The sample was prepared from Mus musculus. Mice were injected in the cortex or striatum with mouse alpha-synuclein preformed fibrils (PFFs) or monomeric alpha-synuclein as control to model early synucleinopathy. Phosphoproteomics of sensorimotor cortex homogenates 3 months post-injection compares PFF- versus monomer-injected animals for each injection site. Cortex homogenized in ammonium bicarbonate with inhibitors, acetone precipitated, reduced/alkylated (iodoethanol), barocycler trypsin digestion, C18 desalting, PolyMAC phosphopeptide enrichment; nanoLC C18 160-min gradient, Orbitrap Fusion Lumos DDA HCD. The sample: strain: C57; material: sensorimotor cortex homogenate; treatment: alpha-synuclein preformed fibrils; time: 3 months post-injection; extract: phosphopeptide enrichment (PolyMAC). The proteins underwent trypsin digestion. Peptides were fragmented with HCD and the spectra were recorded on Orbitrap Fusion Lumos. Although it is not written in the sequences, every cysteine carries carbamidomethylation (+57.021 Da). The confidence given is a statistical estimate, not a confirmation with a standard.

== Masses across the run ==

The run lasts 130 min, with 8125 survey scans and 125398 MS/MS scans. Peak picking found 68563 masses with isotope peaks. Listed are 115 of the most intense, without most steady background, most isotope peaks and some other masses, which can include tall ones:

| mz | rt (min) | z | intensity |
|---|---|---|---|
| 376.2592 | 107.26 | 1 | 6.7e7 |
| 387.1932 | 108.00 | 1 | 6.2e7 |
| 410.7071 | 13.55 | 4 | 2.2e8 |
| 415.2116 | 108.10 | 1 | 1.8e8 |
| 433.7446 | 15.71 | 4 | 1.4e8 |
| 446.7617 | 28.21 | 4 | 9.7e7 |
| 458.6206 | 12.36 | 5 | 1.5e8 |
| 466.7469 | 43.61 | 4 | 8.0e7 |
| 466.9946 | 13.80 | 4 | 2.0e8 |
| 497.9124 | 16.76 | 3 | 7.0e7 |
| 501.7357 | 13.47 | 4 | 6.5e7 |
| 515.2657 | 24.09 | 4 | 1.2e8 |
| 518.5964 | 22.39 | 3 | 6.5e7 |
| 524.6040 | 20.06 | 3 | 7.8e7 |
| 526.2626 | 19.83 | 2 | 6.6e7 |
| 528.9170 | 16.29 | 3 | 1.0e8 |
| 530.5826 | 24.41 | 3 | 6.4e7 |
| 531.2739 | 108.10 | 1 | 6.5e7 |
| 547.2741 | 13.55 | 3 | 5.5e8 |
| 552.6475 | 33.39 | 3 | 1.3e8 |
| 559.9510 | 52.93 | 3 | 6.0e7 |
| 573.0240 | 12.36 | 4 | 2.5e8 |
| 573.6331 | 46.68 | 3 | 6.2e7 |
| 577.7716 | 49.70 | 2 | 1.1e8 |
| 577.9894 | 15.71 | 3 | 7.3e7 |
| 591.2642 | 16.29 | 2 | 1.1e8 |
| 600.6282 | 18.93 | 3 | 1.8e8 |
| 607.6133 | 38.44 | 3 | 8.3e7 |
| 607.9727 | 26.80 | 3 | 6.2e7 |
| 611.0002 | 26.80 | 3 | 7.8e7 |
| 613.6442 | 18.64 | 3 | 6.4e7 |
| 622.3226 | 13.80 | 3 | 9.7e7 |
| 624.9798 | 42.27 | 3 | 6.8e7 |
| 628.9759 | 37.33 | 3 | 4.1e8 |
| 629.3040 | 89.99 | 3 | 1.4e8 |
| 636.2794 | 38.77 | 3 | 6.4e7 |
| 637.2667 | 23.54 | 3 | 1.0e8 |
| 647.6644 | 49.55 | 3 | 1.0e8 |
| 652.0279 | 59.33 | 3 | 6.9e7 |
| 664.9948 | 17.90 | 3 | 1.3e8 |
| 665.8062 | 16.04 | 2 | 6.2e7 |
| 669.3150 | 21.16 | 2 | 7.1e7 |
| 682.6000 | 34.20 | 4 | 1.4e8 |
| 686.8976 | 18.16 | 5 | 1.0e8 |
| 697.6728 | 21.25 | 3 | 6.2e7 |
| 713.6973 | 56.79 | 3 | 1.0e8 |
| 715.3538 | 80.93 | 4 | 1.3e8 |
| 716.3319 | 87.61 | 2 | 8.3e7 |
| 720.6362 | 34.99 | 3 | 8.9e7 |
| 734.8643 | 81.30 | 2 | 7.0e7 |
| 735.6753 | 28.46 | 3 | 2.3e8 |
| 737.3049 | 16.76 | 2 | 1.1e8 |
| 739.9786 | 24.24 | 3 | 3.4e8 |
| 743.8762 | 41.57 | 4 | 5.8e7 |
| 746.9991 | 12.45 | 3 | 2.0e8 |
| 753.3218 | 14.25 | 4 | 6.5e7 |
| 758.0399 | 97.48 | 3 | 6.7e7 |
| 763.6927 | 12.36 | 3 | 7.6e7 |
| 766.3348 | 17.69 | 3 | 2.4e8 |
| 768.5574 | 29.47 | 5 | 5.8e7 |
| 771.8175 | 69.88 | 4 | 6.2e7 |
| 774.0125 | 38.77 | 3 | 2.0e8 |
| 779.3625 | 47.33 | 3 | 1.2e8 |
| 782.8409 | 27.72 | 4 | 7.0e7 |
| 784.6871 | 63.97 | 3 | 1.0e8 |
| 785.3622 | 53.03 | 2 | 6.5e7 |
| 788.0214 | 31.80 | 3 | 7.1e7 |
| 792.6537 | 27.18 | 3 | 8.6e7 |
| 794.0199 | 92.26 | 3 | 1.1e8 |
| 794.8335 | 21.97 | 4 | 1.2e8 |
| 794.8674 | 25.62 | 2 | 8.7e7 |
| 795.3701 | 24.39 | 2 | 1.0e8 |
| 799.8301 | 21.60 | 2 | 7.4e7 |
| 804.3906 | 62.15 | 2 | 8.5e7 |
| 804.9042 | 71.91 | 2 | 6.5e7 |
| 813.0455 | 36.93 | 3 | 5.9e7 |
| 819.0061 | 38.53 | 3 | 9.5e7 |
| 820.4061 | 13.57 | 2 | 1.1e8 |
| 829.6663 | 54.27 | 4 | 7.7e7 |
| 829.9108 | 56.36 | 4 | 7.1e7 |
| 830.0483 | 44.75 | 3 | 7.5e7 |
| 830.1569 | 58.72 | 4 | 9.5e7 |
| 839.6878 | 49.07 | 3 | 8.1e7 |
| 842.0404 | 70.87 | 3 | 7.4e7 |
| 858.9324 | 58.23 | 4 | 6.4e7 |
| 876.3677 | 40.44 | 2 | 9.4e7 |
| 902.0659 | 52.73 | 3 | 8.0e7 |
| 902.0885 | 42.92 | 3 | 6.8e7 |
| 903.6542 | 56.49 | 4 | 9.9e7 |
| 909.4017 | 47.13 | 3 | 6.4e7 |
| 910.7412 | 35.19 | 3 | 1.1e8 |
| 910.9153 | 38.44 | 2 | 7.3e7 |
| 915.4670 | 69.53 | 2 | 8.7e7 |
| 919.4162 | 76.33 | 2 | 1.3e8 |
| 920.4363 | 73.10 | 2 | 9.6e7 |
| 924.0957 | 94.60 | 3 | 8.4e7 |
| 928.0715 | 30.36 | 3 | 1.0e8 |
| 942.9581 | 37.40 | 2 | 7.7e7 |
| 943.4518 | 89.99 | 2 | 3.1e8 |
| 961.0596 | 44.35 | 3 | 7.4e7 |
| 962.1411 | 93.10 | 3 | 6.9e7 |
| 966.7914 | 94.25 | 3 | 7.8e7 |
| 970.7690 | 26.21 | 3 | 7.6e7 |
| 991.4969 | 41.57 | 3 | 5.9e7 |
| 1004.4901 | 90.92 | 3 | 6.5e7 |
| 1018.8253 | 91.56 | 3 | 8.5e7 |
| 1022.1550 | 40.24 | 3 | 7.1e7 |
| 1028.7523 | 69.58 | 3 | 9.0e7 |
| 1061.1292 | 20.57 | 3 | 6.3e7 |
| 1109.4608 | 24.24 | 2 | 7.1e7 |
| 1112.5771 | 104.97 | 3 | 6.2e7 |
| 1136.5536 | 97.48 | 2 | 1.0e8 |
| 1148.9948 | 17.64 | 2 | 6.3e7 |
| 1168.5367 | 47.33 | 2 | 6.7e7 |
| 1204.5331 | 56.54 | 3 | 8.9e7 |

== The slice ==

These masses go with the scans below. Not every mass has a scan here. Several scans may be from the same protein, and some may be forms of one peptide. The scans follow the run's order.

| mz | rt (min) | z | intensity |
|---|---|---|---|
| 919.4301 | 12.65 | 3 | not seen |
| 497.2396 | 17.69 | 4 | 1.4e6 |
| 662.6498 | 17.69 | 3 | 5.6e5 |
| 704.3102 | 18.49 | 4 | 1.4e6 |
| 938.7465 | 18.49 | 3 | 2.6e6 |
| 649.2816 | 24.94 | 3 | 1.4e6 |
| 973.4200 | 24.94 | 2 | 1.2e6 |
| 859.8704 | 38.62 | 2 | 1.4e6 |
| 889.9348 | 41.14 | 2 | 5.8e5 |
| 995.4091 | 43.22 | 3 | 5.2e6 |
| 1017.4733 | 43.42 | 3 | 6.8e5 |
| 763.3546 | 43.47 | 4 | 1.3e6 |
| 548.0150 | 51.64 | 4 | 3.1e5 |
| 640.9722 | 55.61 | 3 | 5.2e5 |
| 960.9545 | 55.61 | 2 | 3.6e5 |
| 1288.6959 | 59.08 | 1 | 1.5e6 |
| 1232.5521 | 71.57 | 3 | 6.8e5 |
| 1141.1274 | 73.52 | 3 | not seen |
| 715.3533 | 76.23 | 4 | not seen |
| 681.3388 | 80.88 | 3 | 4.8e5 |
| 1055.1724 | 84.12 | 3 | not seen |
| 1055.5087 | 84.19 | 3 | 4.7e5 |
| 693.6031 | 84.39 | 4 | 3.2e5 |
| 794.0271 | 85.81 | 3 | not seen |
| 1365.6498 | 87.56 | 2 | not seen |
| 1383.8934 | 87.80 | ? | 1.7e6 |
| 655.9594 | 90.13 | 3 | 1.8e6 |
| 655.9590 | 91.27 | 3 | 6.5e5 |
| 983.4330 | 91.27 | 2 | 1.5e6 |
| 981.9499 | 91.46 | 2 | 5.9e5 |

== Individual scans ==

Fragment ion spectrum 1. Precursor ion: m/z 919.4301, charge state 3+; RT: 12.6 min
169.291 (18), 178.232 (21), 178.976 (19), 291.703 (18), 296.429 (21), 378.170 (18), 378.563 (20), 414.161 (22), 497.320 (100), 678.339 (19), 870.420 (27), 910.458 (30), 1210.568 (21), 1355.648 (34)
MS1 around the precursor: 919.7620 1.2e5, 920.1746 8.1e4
Peak assignments:
| m/z | ion |
|---|---|
| 497.320 | y4 |
| 910.458 | y9 |
| 1355.648 | b13 |
| 678.339 | b13^2 |
| 414.161 | internal PGSGD |
Match: KGASREPGEEADKPS[+79.9663]PEPGSGDPKPR with an M+1 precursor
How sure: 0.55
Protein: Opioid growth factor receptor-like protein 1 (Ogfrl1, Q8VE52), if the peptide is right

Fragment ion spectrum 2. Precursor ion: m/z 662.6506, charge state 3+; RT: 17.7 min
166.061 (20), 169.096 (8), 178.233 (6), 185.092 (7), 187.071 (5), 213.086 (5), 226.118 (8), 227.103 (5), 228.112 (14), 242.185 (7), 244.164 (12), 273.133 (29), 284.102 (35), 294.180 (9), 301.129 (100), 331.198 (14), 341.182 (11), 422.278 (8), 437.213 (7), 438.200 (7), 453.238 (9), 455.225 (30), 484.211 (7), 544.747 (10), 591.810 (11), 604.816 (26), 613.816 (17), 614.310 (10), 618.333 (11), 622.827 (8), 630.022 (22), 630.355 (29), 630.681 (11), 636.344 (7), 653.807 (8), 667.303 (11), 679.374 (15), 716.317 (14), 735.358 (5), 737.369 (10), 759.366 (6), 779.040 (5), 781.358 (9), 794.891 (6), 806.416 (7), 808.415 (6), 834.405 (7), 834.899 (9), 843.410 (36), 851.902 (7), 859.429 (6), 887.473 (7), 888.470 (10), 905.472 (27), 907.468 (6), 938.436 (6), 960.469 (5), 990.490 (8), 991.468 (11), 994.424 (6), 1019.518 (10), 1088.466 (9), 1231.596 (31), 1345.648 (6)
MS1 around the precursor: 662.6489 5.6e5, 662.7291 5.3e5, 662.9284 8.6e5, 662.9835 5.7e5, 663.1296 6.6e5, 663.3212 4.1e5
Peak assignments:
| m/z | ion |
|---|---|
| 294.180 | y2 |
| 422.278 | y3 |
| 679.374 | y6 |
| 808.415 | y7 |
| 905.472 | y8 |
| 453.238 | y8^2 |
| 1019.518 | y9 |
| 1231.596 | y11 |
| 1345.648 | y12 |
| 737.369 | y13^2 |
| 794.891 | y14^2 |
| 843.410 | y15^2 |
| 301.129 | b2 |
| 484.211 | b8^2 |
| 887.473 | y8-18 |
| 834.899 | y15-17^2 |
| 834.405 | b7-18 |
| 716.317 | b13-18^2 |
| 273.133 | a2 |
| 185.092 | internal PD-28 |
| 187.071 | internal AD |
| 213.086 | internal PD |
| 227.103 | internal PE |
| 341.182 | internal PDK |
| 455.225 | internal PDKN |
| 667.303 | internal PDKNPD |
Match: YHPDKNPDNPEAADKFK
How sure: 0.99
Protein: DnaJ homolog subfamily C member 5 (Dnajc5, P60904)

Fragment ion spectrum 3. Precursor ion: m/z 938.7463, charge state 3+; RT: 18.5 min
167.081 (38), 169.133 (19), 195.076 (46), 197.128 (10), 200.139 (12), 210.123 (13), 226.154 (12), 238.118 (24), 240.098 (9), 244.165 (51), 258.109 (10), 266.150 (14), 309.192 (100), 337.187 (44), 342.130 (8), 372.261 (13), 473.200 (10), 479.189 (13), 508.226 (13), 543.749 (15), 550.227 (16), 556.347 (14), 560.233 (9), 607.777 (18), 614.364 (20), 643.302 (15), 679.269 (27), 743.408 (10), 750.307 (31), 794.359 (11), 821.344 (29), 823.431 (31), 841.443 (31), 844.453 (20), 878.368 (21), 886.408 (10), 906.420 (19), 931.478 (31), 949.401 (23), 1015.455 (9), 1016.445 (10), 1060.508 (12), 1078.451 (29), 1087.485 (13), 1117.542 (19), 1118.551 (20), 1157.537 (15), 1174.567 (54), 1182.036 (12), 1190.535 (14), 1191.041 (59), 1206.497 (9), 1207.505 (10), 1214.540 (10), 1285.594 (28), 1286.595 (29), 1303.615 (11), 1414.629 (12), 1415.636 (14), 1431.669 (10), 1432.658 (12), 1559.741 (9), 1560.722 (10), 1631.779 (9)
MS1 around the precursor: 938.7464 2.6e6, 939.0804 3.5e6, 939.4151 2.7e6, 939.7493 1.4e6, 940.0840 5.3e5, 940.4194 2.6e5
Peak assignments:
| m/z | ion |
|---|---|
| 244.165 | y2 |
| 372.261 | y3 |
| 614.364 | y6 |
| 743.408 | y7 |
| 844.453 | y8 |
| 931.478 | y9 |
| 1060.508 | y10 |
| 1117.542 | y11 |
| 1174.567 | y12 |
| 1431.669 | y14 |
| 1559.741 | y16 |
| 1190.535 | y24^2 |
| 226.154 | y2-18 |
| 1182.036 | y24-17^2 |
| 238.118 | b3-98 |
| 337.187 | b4-98 |
| 886.408 | b9-98 |
| 1015.455 | b10-98 |
| 508.226 | b10-98^2 |
| 543.749 | b11-98^2 |
| 1157.537 | b12-98 |
| 1214.540 | b13-98 |
| 607.777 | b13-98^2 |
| 1285.594 | b14-98 |
| 643.302 | b14-98^2 |
| 1414.629 | b15-98 |
| 240.098 | internal GAE-18 |
| 258.109 | internal GAE |
| 342.130 | internal PED |
| 479.189 | internal PEDH |
| 550.227 | internal PEDHA |
| 679.269 | internal PEDHAE |
| 1118.551 | y11 13C |
| 1286.595 | b14-98 13C |
| 1415.636 | b15-98 13C |
Match: AS[+79.9663]PVPEDHAEAAGAEQGGESTEGNAKPK
How sure: 0.99
Protein: Opioid growth factor receptor-like protein 1 (Ogfrl1, Q8VE52)

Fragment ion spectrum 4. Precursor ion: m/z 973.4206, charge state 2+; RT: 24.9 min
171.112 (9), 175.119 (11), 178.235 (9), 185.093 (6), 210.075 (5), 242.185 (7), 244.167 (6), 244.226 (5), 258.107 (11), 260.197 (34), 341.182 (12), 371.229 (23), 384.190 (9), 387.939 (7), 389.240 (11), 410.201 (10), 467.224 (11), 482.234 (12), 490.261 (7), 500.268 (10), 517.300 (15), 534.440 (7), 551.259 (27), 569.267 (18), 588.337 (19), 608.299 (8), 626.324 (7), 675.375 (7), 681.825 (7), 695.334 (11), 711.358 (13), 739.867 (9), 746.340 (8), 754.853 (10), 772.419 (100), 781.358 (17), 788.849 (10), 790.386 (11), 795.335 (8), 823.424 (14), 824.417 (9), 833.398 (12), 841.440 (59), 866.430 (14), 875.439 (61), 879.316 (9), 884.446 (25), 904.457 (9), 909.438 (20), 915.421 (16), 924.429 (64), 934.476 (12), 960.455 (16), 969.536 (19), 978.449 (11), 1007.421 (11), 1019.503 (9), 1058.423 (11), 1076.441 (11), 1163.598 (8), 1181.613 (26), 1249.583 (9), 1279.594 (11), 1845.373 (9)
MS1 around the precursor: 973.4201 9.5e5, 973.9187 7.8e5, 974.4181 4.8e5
Peak assignments:
| m/z | ion |
|---|---|
| 260.197 | y2 |
| 389.240 | y3 |
| 517.300 | y4 |
| 588.337 | y5 |
| 675.375 | y6 |
| 772.419 | y7 |
| 1279.594 | y11 |
| 171.112 | b2 |
| 879.316 | b10 |
| 1007.421 | b11 |
| 242.185 | y2-18 |
| 371.229 | y3-18 |
| 500.268 | y4-17 |
| 841.440 | y8-98 |
| 969.536 | y9-98 |
| 1181.613 | y11-98 |
| 788.849 | y16-98^2 |
| 482.234 | b7-18 |
| 569.267 | b8-98 |
| 781.358 | b10-98 |
| 909.438 | b11-98 |
| 1076.441 | b12-98 |
| 244.167 | a3 |
| 924.429 | prec-98^2 |
| 185.093 | internal PS |
| 258.107 | internal QE |
| 341.182 | internal PDK |
| 384.190 | internal PSAQ |
Match: LGTGGGGS[+79.9663]PDKS[+79.9663]PSAQELK
How sure: 0.90
Lower-ranked matches: LGT[+79.9663]GGGGSPDKS[+79.9663]PSAQELK [0.05]
Same sequence; the site is what is uncertain.
Protein: E3 ubiquitin-protein ligase CHIP (Stub1, Q9WUD1)

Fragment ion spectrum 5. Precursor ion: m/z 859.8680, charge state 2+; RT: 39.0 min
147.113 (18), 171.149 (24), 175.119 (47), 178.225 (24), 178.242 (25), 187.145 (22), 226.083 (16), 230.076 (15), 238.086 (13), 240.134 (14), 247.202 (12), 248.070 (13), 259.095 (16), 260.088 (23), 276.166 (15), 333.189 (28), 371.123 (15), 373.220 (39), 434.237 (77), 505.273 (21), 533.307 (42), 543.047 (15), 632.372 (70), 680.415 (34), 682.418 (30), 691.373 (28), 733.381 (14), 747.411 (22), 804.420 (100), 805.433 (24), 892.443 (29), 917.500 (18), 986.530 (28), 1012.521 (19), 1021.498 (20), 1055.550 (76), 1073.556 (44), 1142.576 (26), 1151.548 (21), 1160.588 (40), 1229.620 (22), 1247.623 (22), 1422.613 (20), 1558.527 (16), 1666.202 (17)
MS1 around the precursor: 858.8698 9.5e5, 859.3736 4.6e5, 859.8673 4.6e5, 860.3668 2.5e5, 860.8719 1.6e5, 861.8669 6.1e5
Peak assignments:
| m/z | ion |
|---|---|
| 175.119 | y1 |
| 276.166 | y2 |
| 333.189 | y3 |
| 434.237 | y4 |
| 533.307 | y5 |
| 632.372 | y6 |
| 747.411 | y7 |
| 804.420 | y8 |
| 917.500 | y9 |
| 260.088 | b3 |
| 986.530 | y10-98 |
| 1073.556 | y11-98 |
| 1160.588 | y12-98 |
| 1247.623 | y13-98 |
| 230.076 | internal DN |
Match: SGDNSSSS[+79.9663]LGDVVTGTR
How sure: 0.95
Protein: Voltage-dependent L-type calcium channel subunit beta-1 (Cacnb1, Q8R3Z5)

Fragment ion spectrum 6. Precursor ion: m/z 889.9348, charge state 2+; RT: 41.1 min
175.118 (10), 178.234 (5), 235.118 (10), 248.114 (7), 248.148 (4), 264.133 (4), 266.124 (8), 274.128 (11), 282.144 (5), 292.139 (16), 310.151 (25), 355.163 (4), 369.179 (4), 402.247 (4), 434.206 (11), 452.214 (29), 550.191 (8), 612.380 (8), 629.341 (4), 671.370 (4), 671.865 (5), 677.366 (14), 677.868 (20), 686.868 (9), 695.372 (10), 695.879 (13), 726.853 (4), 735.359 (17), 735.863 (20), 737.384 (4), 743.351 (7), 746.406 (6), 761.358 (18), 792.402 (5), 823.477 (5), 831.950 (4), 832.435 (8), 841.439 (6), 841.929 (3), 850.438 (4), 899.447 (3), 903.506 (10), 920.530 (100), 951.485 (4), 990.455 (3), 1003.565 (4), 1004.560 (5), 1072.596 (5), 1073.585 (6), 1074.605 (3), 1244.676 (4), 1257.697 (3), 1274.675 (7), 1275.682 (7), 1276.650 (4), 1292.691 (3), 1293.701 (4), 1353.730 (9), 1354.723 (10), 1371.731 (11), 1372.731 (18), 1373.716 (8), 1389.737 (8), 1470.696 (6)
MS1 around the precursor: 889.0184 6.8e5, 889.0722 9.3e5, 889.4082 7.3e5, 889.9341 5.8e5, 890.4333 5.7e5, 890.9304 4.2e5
Peak assignments:
| m/z | ion |
|---|---|
| 175.118 | y1 |
| 402.247 | y3 |
| 612.380 | y5 |
| 823.477 | y7 |
| 920.530 | y8 |
| 735.359 | y13^2 |
| 310.151 | b3 |
| 903.506 | y8-17 |
| 1003.565 | y9-98 |
| 1274.675 | y12-98 |
| 1371.731 | y13-98 |
| 726.853 | y13-17^2 |
| 292.139 | b3-18 |
| 761.358 | b8-98 |
| 264.133 | internal PPS-18 |
| 282.144 | internal PPS |
| 369.179 | internal PPSS |
| 550.191 | internal PPSST[+79.9663] |
| 735.863 | y13^2 13C |
| 1004.560 | y9-98 13C |
| 1275.682 | y12-98 13C |
Match: ATHPPSST[+79.9663]PPNPLLNR
How sure: 0.80
Lower-ranked matches: ATHPPSS[+79.9663]TPPNPLLNR [0.10]; ATHPPS[+79.9663]STPPNPLLNR [0.05]
Same sequence; the site is what is uncertain.
Protein: Voltage-dependent L-type calcium channel subunit beta-1 (Cacnb1, Q8R3Z5)

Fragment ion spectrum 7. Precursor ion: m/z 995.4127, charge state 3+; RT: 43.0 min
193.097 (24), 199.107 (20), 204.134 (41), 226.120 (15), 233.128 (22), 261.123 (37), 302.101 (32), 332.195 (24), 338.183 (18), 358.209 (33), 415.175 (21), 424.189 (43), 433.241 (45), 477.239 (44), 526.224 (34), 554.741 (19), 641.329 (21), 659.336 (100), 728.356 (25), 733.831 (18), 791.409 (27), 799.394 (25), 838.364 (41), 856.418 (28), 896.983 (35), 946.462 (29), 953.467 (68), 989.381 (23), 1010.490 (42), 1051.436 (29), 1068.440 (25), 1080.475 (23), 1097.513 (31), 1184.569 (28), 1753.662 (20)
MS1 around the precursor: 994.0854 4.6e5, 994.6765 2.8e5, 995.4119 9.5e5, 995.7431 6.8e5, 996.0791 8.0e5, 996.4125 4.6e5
Peak assignments: none made
Match: none found

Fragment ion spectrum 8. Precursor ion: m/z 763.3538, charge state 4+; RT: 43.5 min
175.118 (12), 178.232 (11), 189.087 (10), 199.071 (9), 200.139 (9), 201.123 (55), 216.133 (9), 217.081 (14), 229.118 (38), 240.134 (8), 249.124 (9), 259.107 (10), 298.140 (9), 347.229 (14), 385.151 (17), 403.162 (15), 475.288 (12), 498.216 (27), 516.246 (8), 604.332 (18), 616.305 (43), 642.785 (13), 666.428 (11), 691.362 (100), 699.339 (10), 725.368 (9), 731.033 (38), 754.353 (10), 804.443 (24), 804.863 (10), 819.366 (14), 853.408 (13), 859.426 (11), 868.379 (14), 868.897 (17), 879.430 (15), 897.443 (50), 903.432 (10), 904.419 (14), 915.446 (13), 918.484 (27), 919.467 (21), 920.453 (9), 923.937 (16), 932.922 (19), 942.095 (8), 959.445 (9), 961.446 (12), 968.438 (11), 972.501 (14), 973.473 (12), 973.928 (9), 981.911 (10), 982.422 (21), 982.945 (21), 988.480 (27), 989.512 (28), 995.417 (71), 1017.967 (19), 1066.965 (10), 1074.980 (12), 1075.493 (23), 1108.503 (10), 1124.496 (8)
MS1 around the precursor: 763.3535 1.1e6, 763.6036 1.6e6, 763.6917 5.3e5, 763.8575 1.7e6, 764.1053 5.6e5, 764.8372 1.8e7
Peak assignments:
| m/z | ion |
|---|---|
| 347.229 | y3 |
| 475.288 | y4 |
| 604.332 | y5 |
| 691.362 | y6 |
| 804.443 | y7 |
| 918.484 | y8 |
| 989.512 | y9 |
| 229.118 | b2 |
| 981.911 | b19^2 |
| 1066.965 | b21^2 |
| 972.501 | y9-17 |
| 298.140 | b3-98 |
| 819.366 | b16-98^2 |
| 932.922 | b19-98^2 |
| 1017.967 | b21-98^2 |
| 1074.980 | b22-98^2 |
| 201.123 | a2 |
Match: VES[+79.9663]EESGDEEGKKHGGGGIVANLSEQSLK
How sure: 0.45
Lower-ranked matches: VESEES[+79.9663]GDEEGKKHGGGGIVANLSEQSLK [0.40]
Same sequence; the site is what is uncertain.
Protein: Protein phosphatase 1 regulatory subunit 7 (Ppp1r7, Q3UM45)

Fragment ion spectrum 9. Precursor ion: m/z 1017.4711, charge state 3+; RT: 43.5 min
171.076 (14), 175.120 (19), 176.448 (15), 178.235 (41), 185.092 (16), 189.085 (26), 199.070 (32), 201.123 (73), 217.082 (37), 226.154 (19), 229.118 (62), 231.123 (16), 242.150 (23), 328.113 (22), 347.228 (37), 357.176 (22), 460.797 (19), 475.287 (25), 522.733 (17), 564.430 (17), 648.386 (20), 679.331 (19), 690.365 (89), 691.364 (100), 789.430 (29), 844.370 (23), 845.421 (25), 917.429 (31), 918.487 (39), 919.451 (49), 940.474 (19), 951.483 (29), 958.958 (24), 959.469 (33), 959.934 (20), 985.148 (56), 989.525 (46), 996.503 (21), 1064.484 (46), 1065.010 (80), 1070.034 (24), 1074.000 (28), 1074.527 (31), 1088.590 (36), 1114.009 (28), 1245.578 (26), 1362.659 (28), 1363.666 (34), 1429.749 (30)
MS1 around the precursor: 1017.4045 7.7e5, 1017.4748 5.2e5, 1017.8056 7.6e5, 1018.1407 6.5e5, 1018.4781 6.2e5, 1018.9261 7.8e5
Peak assignments:
| m/z | ion |
|---|---|
| 347.228 | y3 |
| 475.287 | y4 |
| 691.364 | y6 |
| 918.487 | y8 |
| 989.525 | y9 |
| 1088.590 | y10 |
| 1429.749 | y15 |
| 229.118 | b2 |
| 1362.659 | y27-98^2 |
| 201.123 | a2 |
Match: VESEES[+79.9663]GDEEGKKHGGGGIVANLSEQSLK
How sure: 0.45
Lower-ranked matches: VES[+79.9663]EESGDEEGKKHGGGGIVANLSEQSLK [0.45]
Same sequence; the site is what is uncertain.
Protein: Protein phosphatase 1 regulatory subunit 7 (Ppp1r7, Q3UM45)

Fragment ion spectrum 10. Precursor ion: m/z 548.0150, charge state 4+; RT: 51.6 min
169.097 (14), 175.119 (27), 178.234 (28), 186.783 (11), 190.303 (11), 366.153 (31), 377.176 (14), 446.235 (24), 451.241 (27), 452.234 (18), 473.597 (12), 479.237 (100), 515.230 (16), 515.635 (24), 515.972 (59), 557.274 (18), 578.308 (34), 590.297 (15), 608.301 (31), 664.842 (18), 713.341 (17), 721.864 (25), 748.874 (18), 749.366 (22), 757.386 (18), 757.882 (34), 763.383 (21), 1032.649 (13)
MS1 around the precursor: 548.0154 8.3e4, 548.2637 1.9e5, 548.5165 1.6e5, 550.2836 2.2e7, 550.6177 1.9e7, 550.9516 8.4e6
Peak assignments:
| m/z | ion |
|---|---|
| 175.119 | y1 |
| 446.235 | y4 |
| 366.153 | b5 |
| 479.237 | b6 |
| 578.308 | b7 |
| 763.383 | b9 |
| 608.301 | y11-98^2 |
| 664.842 | y12-98^2 |
| 721.864 | y13-98^2 |
| 757.386 | y14-98^2 |
| 451.241 | a6 |
| 757.882 | y14-98^2 13C |
Match: HGGGGIVANLSEQS[+79.9663]LKDGVDR
How sure: 0.45
Lower-ranked matches: HGGGGIVANLS[+79.9663]EQSLKDGVDR [0.45]
Same sequence; the site is what is uncertain.
Protein: Protein phosphatase 1 regulatory subunit 7 (Ppp1r7, Q3UM45)

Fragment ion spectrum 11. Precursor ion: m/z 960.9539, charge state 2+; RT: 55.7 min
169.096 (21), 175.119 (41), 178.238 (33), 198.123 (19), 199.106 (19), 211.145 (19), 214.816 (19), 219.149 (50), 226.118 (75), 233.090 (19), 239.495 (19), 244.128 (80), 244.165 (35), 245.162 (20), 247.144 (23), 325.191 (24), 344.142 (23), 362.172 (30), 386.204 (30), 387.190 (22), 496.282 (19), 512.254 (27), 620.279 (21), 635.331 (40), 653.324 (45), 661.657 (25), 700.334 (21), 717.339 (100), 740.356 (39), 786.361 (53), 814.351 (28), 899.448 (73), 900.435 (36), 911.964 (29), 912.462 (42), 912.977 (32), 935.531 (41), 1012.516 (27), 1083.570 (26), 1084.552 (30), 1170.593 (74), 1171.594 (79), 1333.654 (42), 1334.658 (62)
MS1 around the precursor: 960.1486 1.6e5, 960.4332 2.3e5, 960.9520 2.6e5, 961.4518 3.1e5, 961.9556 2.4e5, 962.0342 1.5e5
Peak assignments:
| m/z | ion |
|---|---|
| 620.279 | y5 |
| 717.339 | y6 |
| 247.144 | b2 |
| 362.172 | b3 |
| 653.324 | b5 |
| 740.356 | b6 |
| 386.204 | y3-18 |
| 387.190 | y3-17 |
| 786.361 | y7-98 |
| 899.448 | y8-98 |
| 1012.516 | y9-98 |
| 1083.570 | y10-98 |
| 1170.593 | y11-98 |
| 1333.654 | y12-98 |
| 635.331 | b5-18 |
| 219.149 | a2 |
| 911.964 | prec-98^2 |
| 244.128 | internal DK |
| 912.462 | prec-98^2 13C |
| 1171.594 | y11-98 13C |
| 1334.658 | y12-98 13C |
Match: FVDKYSALLS[+79.9663]PSEQEK
How sure: 0.99
Protein: Arf-GAP with coiled-coil, ANK repeat and PH domain-containing protein 2 (Acap2, Q6ZQK5)

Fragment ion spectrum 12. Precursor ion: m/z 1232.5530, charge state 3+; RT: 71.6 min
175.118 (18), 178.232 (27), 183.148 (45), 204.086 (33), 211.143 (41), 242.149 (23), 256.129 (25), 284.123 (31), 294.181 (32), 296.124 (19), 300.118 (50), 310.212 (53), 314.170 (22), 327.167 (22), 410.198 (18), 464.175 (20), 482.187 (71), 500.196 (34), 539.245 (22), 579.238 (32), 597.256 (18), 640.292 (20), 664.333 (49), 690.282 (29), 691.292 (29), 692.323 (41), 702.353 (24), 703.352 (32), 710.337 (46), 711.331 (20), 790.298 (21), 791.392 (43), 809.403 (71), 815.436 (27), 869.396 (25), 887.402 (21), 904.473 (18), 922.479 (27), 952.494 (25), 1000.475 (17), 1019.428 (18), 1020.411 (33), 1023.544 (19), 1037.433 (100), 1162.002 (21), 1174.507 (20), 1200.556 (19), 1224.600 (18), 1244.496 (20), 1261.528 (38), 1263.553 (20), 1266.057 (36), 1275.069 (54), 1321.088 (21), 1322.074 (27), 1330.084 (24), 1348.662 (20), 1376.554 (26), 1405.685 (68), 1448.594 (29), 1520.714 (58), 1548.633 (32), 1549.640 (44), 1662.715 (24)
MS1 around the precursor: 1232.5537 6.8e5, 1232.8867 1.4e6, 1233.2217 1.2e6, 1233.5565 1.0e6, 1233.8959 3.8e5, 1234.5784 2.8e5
Peak assignments:
| m/z | ion |
|---|---|
| 690.282 | y6 |
| 1037.433 | y9 |
| 1174.507 | y10 |
| 1261.528 | y11 |
| 1376.554 | y12 |
| 1548.633 | y14 |
| 1019.428 | y9-18 |
| 1020.411 | y9-17 |
| 579.238 | y10-17^2 |
| 1244.496 | y11-17 |
| 1266.057 | y24-17^2 |
| 284.123 | b3-18 |
| 500.196 | b5-98 |
| 597.256 | b6-98 |
| 710.337 | b7-98 |
| 790.298 | b7-18 |
| 809.403 | b8-98 |
| 922.479 | b9-98 |
| 1321.088 | b25-18^2 |
| 256.129 | internal PAS |
| 310.212 | internal PIV |
| 327.167 | internal PASA |
| 1549.640 | y14 13C |
Match: EATDT[+79.9663]PIVIQPASATETTQLTADSHPSYHTDGFN
How sure: 0.55
Lower-ranked matches: EAT[+79.9663]DTPIVIQPASATETTQLTADSHPSYHTDGFN [0.10]; EATDTPIVIQPAS[+79.9663]ATETTQLTADSHPSYHTDGFN [0.10]; EATDTPIVIQPASATETT[+79.9663]QLTADSHPSYHTDGFN [0.05]
Same sequence; the site is what is uncertain.
Protein: DnaJ homolog subfamily C member 5 (Dnajc5, P60904), if the peptide is right

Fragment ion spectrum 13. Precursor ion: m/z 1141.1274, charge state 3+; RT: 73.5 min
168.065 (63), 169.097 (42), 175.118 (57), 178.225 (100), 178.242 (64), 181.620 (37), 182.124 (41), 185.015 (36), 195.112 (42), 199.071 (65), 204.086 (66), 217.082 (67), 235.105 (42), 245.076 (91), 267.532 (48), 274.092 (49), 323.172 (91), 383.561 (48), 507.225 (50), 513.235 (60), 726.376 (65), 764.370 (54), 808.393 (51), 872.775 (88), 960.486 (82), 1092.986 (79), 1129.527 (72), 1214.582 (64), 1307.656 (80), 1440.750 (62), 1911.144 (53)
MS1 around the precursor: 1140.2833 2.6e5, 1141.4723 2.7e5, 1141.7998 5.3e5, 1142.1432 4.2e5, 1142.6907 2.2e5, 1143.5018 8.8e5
Peak assignments: none made
Match: unassigned

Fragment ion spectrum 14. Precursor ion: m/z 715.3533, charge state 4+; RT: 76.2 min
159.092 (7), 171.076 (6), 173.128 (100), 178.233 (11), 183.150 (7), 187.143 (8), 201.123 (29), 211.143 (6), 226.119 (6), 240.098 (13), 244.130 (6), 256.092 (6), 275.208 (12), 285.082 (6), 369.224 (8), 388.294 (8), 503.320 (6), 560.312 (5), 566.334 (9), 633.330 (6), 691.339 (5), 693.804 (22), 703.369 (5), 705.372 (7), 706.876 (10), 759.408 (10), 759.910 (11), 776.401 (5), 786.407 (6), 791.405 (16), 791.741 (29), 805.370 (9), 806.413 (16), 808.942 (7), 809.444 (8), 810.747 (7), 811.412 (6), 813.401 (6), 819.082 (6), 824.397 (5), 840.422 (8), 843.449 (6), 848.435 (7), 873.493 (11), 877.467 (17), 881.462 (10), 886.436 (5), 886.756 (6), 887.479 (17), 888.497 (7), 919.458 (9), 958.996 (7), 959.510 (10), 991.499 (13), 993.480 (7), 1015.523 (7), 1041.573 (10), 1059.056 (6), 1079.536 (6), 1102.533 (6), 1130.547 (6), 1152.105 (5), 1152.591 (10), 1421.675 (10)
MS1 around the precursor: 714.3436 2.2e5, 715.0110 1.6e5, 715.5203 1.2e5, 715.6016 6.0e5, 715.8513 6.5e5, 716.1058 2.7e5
Peak assignments:
| m/z | ion |
|---|---|
| 275.208 | y2 |
| 388.294 | y3 |
| 503.320 | y4 |
| 705.372 | y6 |
| 806.413 | y7 |
| 877.467 | y8 |
| 991.499 | y9 |
| 560.312 | y10^2 |
| 759.408 | y14^2 |
| 808.942 | y15^2 |
| 958.996 | y17^2 |
| 1059.056 | y19^2 |
| 1152.105 | y21^2 |
| 886.756 | y24^3 |
| 201.123 | b2 |
| 173.128 | a2 |
| 759.910 | y14^2 13C |
| 809.444 | y15^2 13C |
Match: SLS[+79.9663]TSGESLYHVLGLDKNATSDDIKK
How sure: 0.40
Lower-ranked matches: SLSTS[+79.9663]GESLYHVLGLDKNATSDDIKK [0.35]; SLST[+79.9663]SGESLYHVLGLDKNATSDDIKK [0.20]
Same sequence; the site is what is uncertain.
Protein: DnaJ homolog subfamily C member 5 (Dnajc5, P60904)

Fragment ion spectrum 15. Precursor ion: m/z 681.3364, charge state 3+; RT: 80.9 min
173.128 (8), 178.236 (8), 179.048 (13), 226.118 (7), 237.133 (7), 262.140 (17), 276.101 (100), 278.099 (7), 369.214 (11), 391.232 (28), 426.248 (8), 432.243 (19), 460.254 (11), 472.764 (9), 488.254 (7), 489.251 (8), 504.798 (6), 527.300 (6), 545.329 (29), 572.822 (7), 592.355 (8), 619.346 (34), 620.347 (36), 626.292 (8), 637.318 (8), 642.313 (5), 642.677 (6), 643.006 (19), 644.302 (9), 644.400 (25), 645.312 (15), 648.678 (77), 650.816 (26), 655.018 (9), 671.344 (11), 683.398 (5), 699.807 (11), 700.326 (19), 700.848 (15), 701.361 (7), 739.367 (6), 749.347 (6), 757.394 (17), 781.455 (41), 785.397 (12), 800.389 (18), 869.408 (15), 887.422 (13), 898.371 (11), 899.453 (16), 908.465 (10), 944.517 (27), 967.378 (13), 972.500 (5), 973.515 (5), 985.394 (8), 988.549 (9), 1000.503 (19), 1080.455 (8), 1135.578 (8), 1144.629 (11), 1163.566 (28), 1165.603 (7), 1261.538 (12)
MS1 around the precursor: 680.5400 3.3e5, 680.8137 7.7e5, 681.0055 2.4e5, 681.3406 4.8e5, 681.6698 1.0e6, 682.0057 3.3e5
Peak assignments:
| m/z | ion |
|---|---|
| 262.140 | y2 |
| 432.243 | y4 |
| 545.329 | y5 |
| 644.400 | y6 |
| 781.455 | y7 |
| 391.232 | y7^2 |
| 944.517 | y8 |
| 472.764 | y8^2 |
| 1144.629 | y10 |
| 572.822 | y10^2 |
| 898.371 | b8 |
| 985.394 | b9 |
| 1261.538 | b11 |
| 699.807 | b12^2 |
| 749.347 | b13^2 |
| 700.848 | y13-17^2 |
| 426.248 | b4-98 |
| 527.300 | b5-98 |
| 671.344 | b7-98 |
| 800.389 | b8-98 |
| 887.422 | b9-98 |
| 967.378 | b9-18 |
| 1000.503 | b10-98 |
| 1080.455 | b10-18 |
| 1163.566 | b11-98 |
| 650.816 | b12-98^2 |
| 785.397 | b15-98^2 |
| 899.453 | b17-98^2 |
| 648.678 | prec-98^3 |
| 237.133 | internal HV |
Match: RSLS[+79.9663]TSGESLYHVLGLDK
How sure: 0.45
Lower-ranked matches: RS[+79.9663]LSTSGESLYHVLGLDK [0.25]; RSLST[+79.9663]SGESLYHVLGLDK [0.15]; RSLSTS[+79.9663]GESLYHVLGLDK [0.15]
Same sequence; the site is what is uncertain.
Protein: DnaJ homolog subfamily C member 5 (Dnajc5, P60904)

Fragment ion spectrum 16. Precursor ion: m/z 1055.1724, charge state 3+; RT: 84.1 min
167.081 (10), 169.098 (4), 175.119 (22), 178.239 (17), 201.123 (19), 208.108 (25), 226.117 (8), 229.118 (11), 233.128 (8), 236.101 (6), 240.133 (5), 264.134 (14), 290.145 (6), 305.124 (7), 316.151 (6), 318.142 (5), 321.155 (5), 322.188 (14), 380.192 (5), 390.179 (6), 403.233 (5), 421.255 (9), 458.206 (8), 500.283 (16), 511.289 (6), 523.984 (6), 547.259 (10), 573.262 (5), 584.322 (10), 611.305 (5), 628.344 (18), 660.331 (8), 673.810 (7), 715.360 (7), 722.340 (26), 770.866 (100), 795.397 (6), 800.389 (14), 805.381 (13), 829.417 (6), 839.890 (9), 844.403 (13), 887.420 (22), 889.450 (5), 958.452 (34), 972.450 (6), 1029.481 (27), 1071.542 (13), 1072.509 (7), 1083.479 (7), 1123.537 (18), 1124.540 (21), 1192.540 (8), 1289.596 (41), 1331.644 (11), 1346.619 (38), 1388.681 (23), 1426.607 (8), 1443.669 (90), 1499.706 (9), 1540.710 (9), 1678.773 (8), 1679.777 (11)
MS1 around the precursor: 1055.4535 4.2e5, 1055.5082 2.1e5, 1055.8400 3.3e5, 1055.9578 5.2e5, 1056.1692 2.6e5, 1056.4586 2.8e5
Peak assignments:
| m/z | ion |
|---|---|
| 175.119 | y1 |
| 290.145 | y2 |
| 403.233 | y3 |
| 500.283 | y4 |
| 628.344 | y5 |
| 800.389 | y7 |
| 887.420 | y8 |
| 958.452 | y9 |
| 1071.542 | y10 |
| 1331.644 | y12 |
| 1388.681 | y13 |
| 547.259 | b6 |
| 660.331 | b7 |
| 611.305 | y5-17 |
| 1499.706 | y14-17 |
| 458.206 | b5-18 |
| 318.142 | internal GPY |
| 511.289 | internal PVSNL |
Match: TMATAALAAS[+79.9663]PAPVSNLQGPYLASGDQPLDR
How sure: 0.55
Lower-ranked matches: TMATAALAASPAPVS[+79.9663]NLQGPYLASGDQPLDR [0.35]
Same sequence; the site is what is uncertain.
Protein: Voltage-dependent L-type calcium channel subunit beta-1 (Cacnb1, Q8R3Z5)

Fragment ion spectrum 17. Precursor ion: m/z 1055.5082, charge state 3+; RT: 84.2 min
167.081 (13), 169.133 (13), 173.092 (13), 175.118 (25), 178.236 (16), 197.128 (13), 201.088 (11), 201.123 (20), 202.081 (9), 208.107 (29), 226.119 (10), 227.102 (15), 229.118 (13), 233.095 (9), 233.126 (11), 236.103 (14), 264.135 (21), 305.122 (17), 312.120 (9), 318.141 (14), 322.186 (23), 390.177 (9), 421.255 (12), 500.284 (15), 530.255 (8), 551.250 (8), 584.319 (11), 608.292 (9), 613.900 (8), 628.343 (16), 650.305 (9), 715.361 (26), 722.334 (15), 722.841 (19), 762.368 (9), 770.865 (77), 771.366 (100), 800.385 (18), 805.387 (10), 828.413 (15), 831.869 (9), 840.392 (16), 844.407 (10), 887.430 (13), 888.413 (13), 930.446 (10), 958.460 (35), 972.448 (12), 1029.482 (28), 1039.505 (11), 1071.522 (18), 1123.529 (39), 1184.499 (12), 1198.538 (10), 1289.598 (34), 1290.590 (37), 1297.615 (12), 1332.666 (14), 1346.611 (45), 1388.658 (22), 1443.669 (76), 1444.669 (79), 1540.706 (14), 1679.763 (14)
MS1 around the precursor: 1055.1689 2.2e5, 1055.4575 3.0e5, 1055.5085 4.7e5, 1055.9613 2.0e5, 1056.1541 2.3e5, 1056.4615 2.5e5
Peak assignments:
| m/z | ion |
|---|---|
| 175.118 | y1 |
| 500.284 | y4 |
| 628.343 | y5 |
| 800.385 | y7 |
| 887.430 | y8 |
| 958.460 | y9 |
| 1071.522 | y10 |
| 1388.658 | y13 |
| 233.095 | b2 |
| 1039.505 | b12-98 |
Match: TMAT[+79.9663]AALAASPAPVSNLQGPYLASGDQPLDR with an M+1 precursor
How sure: 0.45
Lower-ranked matches: TMATAALAAS[+79.9663]PAPVSNLQGPYLASGDQPLDR with an M+1 precursor [0.15]; T[+79.9663]MATAALAASPAPVSNLQGPYLASGDQPLDR with an M+1 precursor [0.15]; TMAT[+79.9663]AALAASPAPVSN[+0.9840]LQGPYLASGDQPLDR [0.10]
Protein: Voltage-dependent L-type calcium channel subunit beta-1 (Cacnb1, Q8R3Z5)

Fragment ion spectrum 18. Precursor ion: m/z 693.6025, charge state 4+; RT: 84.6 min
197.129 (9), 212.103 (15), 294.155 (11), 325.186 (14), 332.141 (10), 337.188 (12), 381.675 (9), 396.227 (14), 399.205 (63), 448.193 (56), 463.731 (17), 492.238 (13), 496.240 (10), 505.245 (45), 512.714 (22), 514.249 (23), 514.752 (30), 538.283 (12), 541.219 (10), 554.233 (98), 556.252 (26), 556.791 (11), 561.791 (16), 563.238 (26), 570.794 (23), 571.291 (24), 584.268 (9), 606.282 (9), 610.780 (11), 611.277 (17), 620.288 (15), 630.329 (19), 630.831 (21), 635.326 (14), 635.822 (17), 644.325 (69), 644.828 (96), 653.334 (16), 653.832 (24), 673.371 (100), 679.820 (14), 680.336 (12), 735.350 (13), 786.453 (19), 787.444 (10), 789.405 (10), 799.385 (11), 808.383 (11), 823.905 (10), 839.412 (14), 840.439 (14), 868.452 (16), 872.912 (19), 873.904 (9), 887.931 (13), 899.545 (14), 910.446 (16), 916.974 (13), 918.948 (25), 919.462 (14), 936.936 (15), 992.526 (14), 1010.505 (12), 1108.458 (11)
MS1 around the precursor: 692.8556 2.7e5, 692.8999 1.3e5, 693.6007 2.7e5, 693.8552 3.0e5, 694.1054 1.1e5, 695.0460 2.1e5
Peak assignments:
| m/z | ion |
|---|---|
| 673.371 | y6 |
| 337.188 | y6^2 |
| 786.453 | y7 |
| 899.545 | y8 |
| 1010.505 | y17^2 |
| 294.155 | b3 |
| 556.252 | b5 |
| 808.383 | b14^2 |
| 872.912 | b15^2 |
| 936.936 | b16^2 |
| 735.350 | b13-18^2 |
| 799.385 | b14-18^2 |
| 325.186 | internal IPN |
Match: VGHFDPVTRS[+79.9663]PLTQEQLIPNLAMK
How sure: 0.70
Lower-ranked matches: VGHFDPVTRSPLT[+79.9663]QEQLIPNLAMK [0.10]; VGHFDPVT[+79.9663]RSPLTQEQLIPNLAMK [0.05]
Same sequence; the site is what is uncertain.
Protein: E3 ubiquitin-protein ligase CHIP (Stub1, Q9WUD1)

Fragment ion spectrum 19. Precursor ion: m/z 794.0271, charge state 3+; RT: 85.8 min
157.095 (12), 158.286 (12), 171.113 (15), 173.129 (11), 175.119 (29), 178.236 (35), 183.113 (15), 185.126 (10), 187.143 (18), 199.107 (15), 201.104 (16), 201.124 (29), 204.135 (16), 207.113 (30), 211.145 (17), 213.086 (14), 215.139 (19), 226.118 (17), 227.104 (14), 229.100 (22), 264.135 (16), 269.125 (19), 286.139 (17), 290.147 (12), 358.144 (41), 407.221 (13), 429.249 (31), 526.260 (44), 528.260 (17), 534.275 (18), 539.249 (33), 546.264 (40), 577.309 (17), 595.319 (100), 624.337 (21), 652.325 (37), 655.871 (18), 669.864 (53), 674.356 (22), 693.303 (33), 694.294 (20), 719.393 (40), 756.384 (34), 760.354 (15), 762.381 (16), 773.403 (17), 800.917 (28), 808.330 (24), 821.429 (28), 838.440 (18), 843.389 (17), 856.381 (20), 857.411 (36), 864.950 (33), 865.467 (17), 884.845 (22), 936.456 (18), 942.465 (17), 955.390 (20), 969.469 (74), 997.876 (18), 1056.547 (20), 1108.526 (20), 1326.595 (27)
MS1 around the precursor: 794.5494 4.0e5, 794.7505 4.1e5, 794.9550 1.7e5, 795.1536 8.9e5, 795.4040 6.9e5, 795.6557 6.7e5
Peak assignments:
| m/z | ion |
|---|---|
| 204.135 | y2 |
| 429.249 | y4 |
| 693.303 | y6 |
| 808.330 | y7 |
| 955.390 | y8 |
| 856.381 | b8 |
| 969.469 | b9 |
| 1326.595 | b12 |
| 595.319 | y6-98 |
| 857.411 | y8-98 |
| 290.147 | a3 |
| 358.144 | internal PME |
| 539.249 | internal PPSQE |
Match: GPYPPSQEIPMEVFDPS[+79.9663]PQGK
How sure: 0.90
Protein: Voltage-dependent L-type calcium channel subunit beta-1 (Cacnb1, Q8R3Z5)

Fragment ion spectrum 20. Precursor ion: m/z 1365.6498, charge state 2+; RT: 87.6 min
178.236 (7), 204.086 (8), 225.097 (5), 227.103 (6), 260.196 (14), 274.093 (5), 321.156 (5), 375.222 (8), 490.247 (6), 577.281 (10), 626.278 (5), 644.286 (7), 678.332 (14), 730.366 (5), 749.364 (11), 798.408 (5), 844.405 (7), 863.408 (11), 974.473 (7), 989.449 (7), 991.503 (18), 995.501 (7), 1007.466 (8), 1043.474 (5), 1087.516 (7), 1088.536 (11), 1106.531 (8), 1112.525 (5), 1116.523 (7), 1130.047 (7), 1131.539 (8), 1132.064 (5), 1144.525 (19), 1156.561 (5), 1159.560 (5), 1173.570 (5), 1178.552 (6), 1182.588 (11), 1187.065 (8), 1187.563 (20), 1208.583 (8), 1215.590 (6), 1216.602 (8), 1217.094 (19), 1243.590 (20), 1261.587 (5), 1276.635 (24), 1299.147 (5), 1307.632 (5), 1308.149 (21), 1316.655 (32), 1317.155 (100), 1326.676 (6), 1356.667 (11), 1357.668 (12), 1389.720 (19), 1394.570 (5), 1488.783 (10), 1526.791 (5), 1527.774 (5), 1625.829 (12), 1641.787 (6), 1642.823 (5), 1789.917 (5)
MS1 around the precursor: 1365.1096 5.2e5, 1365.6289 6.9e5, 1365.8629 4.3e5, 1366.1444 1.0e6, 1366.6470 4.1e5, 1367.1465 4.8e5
Peak assignments:
| m/z | ion |
|---|---|
| 260.196 | y2 |
| 375.222 | y3 |
| 490.247 | y4 |
| 577.281 | y5 |
| 678.332 | y6 |
| 749.364 | y7 |
| 863.408 | y8 |
| 991.503 | y9 |
| 1106.531 | y10 |
| 1276.635 | y12 |
| 1389.720 | y13 |
| 1488.783 | y14 |
| 1625.829 | y15 |
| 974.473 | y9-17 |
| 1173.570 | y22-17^2 |
| 1216.602 | y23-98^2 |
| 644.286 | b7-98 |
| 844.405 | b9-98 |
| 1007.466 | b10-98 |
| 1144.525 | b11-98 |
| 1243.590 | b12-98 |
| 1526.791 | b15-98 |
| 1187.065 | b23-98^2 |
| 1316.655 | prec-98^2 |
| 1187.563 | b23-98^2 13C |
| 1217.094 | y23-98^2 13C |
Match: SLS[+79.9663]TSGESLYHVLGLDKNATSDDIK
How sure: 0.30
Lower-ranked matches: SLSTS[+79.9663]GESLYHVLGLDKNATSDDIK [0.20]; SLSTSGES[+79.9663]LYHVLGLDKNATSDDIK [0.20]; SLST[+79.9663]SGESLYHVLGLDKNATSDDIK [0.15]
Same sequence; the site is what is uncertain.
Protein: DnaJ homolog subfamily C member 5 (Dnajc5, P60904)

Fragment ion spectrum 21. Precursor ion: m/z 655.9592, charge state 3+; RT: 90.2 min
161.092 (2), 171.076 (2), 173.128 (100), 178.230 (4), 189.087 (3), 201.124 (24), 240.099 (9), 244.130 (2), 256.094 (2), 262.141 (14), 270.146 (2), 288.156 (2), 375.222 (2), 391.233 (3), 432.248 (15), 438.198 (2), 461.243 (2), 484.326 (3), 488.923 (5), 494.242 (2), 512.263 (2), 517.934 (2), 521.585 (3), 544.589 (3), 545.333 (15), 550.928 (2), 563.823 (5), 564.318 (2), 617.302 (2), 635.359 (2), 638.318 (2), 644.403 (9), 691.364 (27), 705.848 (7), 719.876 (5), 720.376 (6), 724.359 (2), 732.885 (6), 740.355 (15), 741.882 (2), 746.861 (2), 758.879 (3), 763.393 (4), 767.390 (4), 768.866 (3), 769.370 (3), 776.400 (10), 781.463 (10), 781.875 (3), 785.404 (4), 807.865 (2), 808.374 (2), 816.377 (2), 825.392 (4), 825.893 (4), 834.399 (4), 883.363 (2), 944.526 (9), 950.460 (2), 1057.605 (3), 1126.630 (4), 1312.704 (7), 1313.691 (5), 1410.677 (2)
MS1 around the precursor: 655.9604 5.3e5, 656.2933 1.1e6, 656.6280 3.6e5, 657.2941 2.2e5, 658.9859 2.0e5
Peak assignments:
| m/z | ion |
|---|---|
| 262.141 | y2 |
| 375.222 | y3 |
| 432.248 | y4 |
| 545.333 | y5 |
| 644.403 | y6 |
| 781.463 | y7 |
| 391.233 | y7^2 |
| 944.526 | y8 |
| 1057.605 | y9 |
| 1410.677 | y12 |
| 705.848 | y12^2 |
| 883.363 | y15^2 |
| 201.124 | b2 |
| 288.156 | b3 |
| 244.130 | y2-18 |
| 1126.630 | y10-98 |
| 563.823 | y10-98^2 |
| 1312.704 | y12-98 |
| 740.355 | y13-98^2 |
| 834.399 | y15-98^2 |
| 270.146 | b3-18 |
| 173.128 | a2 |
| 161.092 | internal ST-28 |
| 171.076 | internal ST-18 |
| 189.087 | internal ST |
Match: SLSTS[+79.9663]GES[+79.9663]LYHVLGLDK
How sure: 0.90
Lower-ranked matches: SLST[+79.9663]SGES[+79.9663]LYHVLGLDK [0.05]
Same sequence; the site is what is uncertain.
Protein: DnaJ homolog subfamily C member 5 (Dnajc5, P60904)

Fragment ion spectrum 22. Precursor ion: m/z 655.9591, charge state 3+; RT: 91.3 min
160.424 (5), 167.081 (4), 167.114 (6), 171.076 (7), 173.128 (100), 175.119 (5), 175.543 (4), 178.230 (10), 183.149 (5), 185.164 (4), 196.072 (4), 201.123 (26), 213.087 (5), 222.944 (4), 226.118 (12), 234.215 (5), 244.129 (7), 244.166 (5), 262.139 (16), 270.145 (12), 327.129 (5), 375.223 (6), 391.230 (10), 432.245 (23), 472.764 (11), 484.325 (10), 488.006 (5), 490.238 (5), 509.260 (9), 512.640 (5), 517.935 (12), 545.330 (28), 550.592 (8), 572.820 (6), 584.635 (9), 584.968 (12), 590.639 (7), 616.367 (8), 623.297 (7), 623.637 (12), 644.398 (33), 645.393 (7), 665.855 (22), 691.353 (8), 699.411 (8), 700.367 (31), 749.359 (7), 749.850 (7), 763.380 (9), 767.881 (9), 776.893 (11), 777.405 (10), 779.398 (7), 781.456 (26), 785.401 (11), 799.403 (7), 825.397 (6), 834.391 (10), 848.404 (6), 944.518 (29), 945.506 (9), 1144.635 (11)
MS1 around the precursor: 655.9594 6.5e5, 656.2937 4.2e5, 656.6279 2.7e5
Same precursor as scan 21. A modification may sit on another residue here, which would move the fragments between the two sites. Shared peaks include that scan's y2, y3, y4, y5, y6, y7, y7^2 and y8.
Peak assignments:
| m/z | ion |
|---|---|
| 262.139 | y2 |
| 375.223 | y3 |
| 432.245 | y4 |
| 545.330 | y5 |
| 644.398 | y6 |
| 781.456 | y7 |
| 391.230 | y7^2 |
| 944.518 | y8 |
| 472.764 | y8^2 |
| 1144.635 | y10 |
| 572.820 | y10^2 |
| 665.855 | y12^2 |
| 749.359 | y13^2 |
| 201.123 | b2 |
| 244.129 | y2-18 |
| 700.367 | y13-98^2 |
| 834.391 | y15-98^2 |
| 270.145 | b3-98 |
| 173.128 | a2 |
| 623.297 | prec-98^3 |
| 623.637 | prec-98^3 13C |
Match: SLS[+79.9663]TS[+79.9663]GESLYHVLGLDK
How sure: 0.85
Lower-ranked matches: SLST[+79.9663]S[+79.9663]GESLYHVLGLDK [0.10]
Same sequence; the site is what is uncertain.
Protein: DnaJ homolog subfamily C member 5 (Dnajc5, P60904)

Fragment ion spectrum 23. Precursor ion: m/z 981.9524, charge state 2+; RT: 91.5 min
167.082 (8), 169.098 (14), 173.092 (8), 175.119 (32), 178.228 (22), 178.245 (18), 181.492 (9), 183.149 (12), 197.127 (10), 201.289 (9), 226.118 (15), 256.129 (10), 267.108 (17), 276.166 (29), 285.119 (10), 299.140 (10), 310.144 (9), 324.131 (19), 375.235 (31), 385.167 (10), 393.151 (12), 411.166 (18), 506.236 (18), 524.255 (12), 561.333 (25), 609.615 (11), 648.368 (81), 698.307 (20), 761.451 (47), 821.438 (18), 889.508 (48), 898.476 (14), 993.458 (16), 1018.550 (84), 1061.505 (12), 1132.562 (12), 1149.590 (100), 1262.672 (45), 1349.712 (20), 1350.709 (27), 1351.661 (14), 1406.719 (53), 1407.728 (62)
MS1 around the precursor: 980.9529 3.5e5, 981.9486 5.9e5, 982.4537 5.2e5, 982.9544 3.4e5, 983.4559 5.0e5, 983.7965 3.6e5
Peak assignments:
| m/z | ion |
|---|---|
| 175.119 | y1 |
| 276.166 | y2 |
| 375.235 | y3 |
| 561.333 | y5 |
| 648.368 | y6 |
| 761.451 | y7 |
| 889.508 | y8 |
| 1018.550 | y9 |
| 1149.590 | y10 |
| 1262.672 | y11 |
| 1349.712 | y12 |
| 1406.719 | y13 |
| 1132.562 | y10-17 |
| 1350.709 | y12 13C |
| 1407.728 | y13 13C |
Match: SSS[+79.9663]SQGSLMEQISSVVTR
How sure: 0.25
Lower-ranked matches: SSSS[+79.9663]QGSLMEQISSVVTR [0.25]; S[+79.9663]SSSQGSLMEQISSVVTR [0.20]; SS[+79.9663]SSQGSLMEQISSVVTR [0.20]
Same sequence; the site is what is uncertain.
Protein: Metabotropic glutamate receptor 5 (Grm5, Q3UVX5)

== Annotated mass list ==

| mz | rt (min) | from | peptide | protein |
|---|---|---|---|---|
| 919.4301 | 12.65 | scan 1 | KGASREPGEEADKPS[+79.9663]PEPGSGDPKPR with an M+1 precursor (uncertain) | Ogfrl1, if the peptide is right |
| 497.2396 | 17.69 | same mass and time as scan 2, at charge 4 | YHPDKNPDNPEAADKFK | Dnajc5 |
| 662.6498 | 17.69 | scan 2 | YHPDKNPDNPEAADKFK | Dnajc5 |
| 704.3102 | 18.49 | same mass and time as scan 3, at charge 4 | AS[+79.9663]PVPEDHAEAAGAEQGGESTEGNAKPK | Ogfrl1 |
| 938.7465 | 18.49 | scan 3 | AS[+79.9663]PVPEDHAEAAGAEQGGESTEGNAKPK | Ogfrl1 |
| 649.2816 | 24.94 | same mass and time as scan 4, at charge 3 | LGTGGGGS[+79.9663]PDKS[+79.9663]PSAQELK (site uncertain) | Stub1 |
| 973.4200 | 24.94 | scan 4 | LGTGGGGS[+79.9663]PDKS[+79.9663]PSAQELK (site uncertain) | Stub1 |
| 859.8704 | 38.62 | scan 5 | SGDNSSSS[+79.9663]LGDVVTGTR | Cacnb1 |
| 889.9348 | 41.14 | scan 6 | ATHPPSST[+79.9663]PPNPLLNR (site uncertain) | Cacnb1 |
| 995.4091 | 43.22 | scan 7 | unlabelled | - |
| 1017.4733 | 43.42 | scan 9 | VESEES[+79.9663]GDEEGKKHGGGGIVANLSEQSLK (site uncertain) | Ppp1r7 |
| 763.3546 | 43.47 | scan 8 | VES[+79.9663]EESGDEEGKKHGGGGIVANLSEQSLK (site uncertain) | Ppp1r7 |
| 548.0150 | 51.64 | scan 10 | HGGGGIVANLSEQS[+79.9663]LKDGVDR (site uncertain) | Ppp1r7 |
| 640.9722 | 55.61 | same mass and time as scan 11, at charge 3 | FVDKYSALLS[+79.9663]PSEQEK | Acap2 |
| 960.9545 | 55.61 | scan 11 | FVDKYSALLS[+79.9663]PSEQEK | Acap2 |
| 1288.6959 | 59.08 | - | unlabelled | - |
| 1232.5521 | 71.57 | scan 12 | EATDT[+79.9663]PIVIQPASATETTQLTADSHPSYHTDGFN (uncertain) | Dnajc5, if the peptide is right |
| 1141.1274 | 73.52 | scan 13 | unlabelled | - |
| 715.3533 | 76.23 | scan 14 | SLS[+79.9663]TSGESLYHVLGLDKNATSDDIKK (site uncertain) | Dnajc5 |
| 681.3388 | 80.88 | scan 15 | RSLS[+79.9663]TSGESLYHVLGLDK (site uncertain) | Dnajc5 |
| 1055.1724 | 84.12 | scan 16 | TMATAALAAS[+79.9663]PAPVSNLQGPYLASGDQPLDR (site uncertain) | Cacnb1 |
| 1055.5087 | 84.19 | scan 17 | TMAT[+79.9663]AALAASPAPVSNLQGPYLASGDQPLDR with an M+1 precursor (modification uncertain) | Cacnb1 |
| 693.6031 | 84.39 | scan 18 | VGHFDPVTRS[+79.9663]PLTQEQLIPNLAMK (site uncertain) | Stub1 |
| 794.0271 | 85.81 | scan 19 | GPYPPSQEIPMEVFDPS[+79.9663]PQGK | Cacnb1 |
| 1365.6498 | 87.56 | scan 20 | SLS[+79.9663]TSGESLYHVLGLDKNATSDDIK (site uncertain) | Dnajc5 |
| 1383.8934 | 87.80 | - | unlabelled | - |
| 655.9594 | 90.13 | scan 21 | SLSTS[+79.9663]GES[+79.9663]LYHVLGLDK (site uncertain) | Dnajc5 |
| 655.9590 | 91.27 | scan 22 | SLS[+79.9663]TS[+79.9663]GESLYHVLGLDK (site uncertain) | Dnajc5 |
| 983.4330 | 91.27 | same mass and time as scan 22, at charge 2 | SLS[+79.9663]TS[+79.9663]GESLYHVLGLDK (site uncertain) | Dnajc5 |
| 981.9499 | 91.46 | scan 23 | SSS[+79.9663]SQGSLMEQISSVVTR (site uncertain) | Grm5 |

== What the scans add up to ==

- Scans 2, 14, 15, 20, 21 and 22: 5 peptides of DnaJ homolog subfamily C member 5 (Dnajc5, P60904). These scans cover residues 7-33 and 42-58 of its 198 residues. Scan 12 may belong here too.
- Scans 4 and 18: 2 peptides of E3 ubiquitin-protein ligase CHIP (Stub1, Q9WUD1). These scans cover residues 13-31 and 265-288 of its 304 residues.
- Scans 5, 6, 16, 17 and 19: 4 peptides of Voltage-dependent L-type calcium channel subunit beta-1 (Cacnb1, Q8R3Z5). These scans cover residues 10-30, 186-202 and 411-457 of its 597 residues.
- Scans 8, 9 and 10: 2 peptides of Protein phosphatase 1 regulatory subunit 7 (Ppp1r7, Q3UM45). These scans cover residues 22-55 of its 361 residues.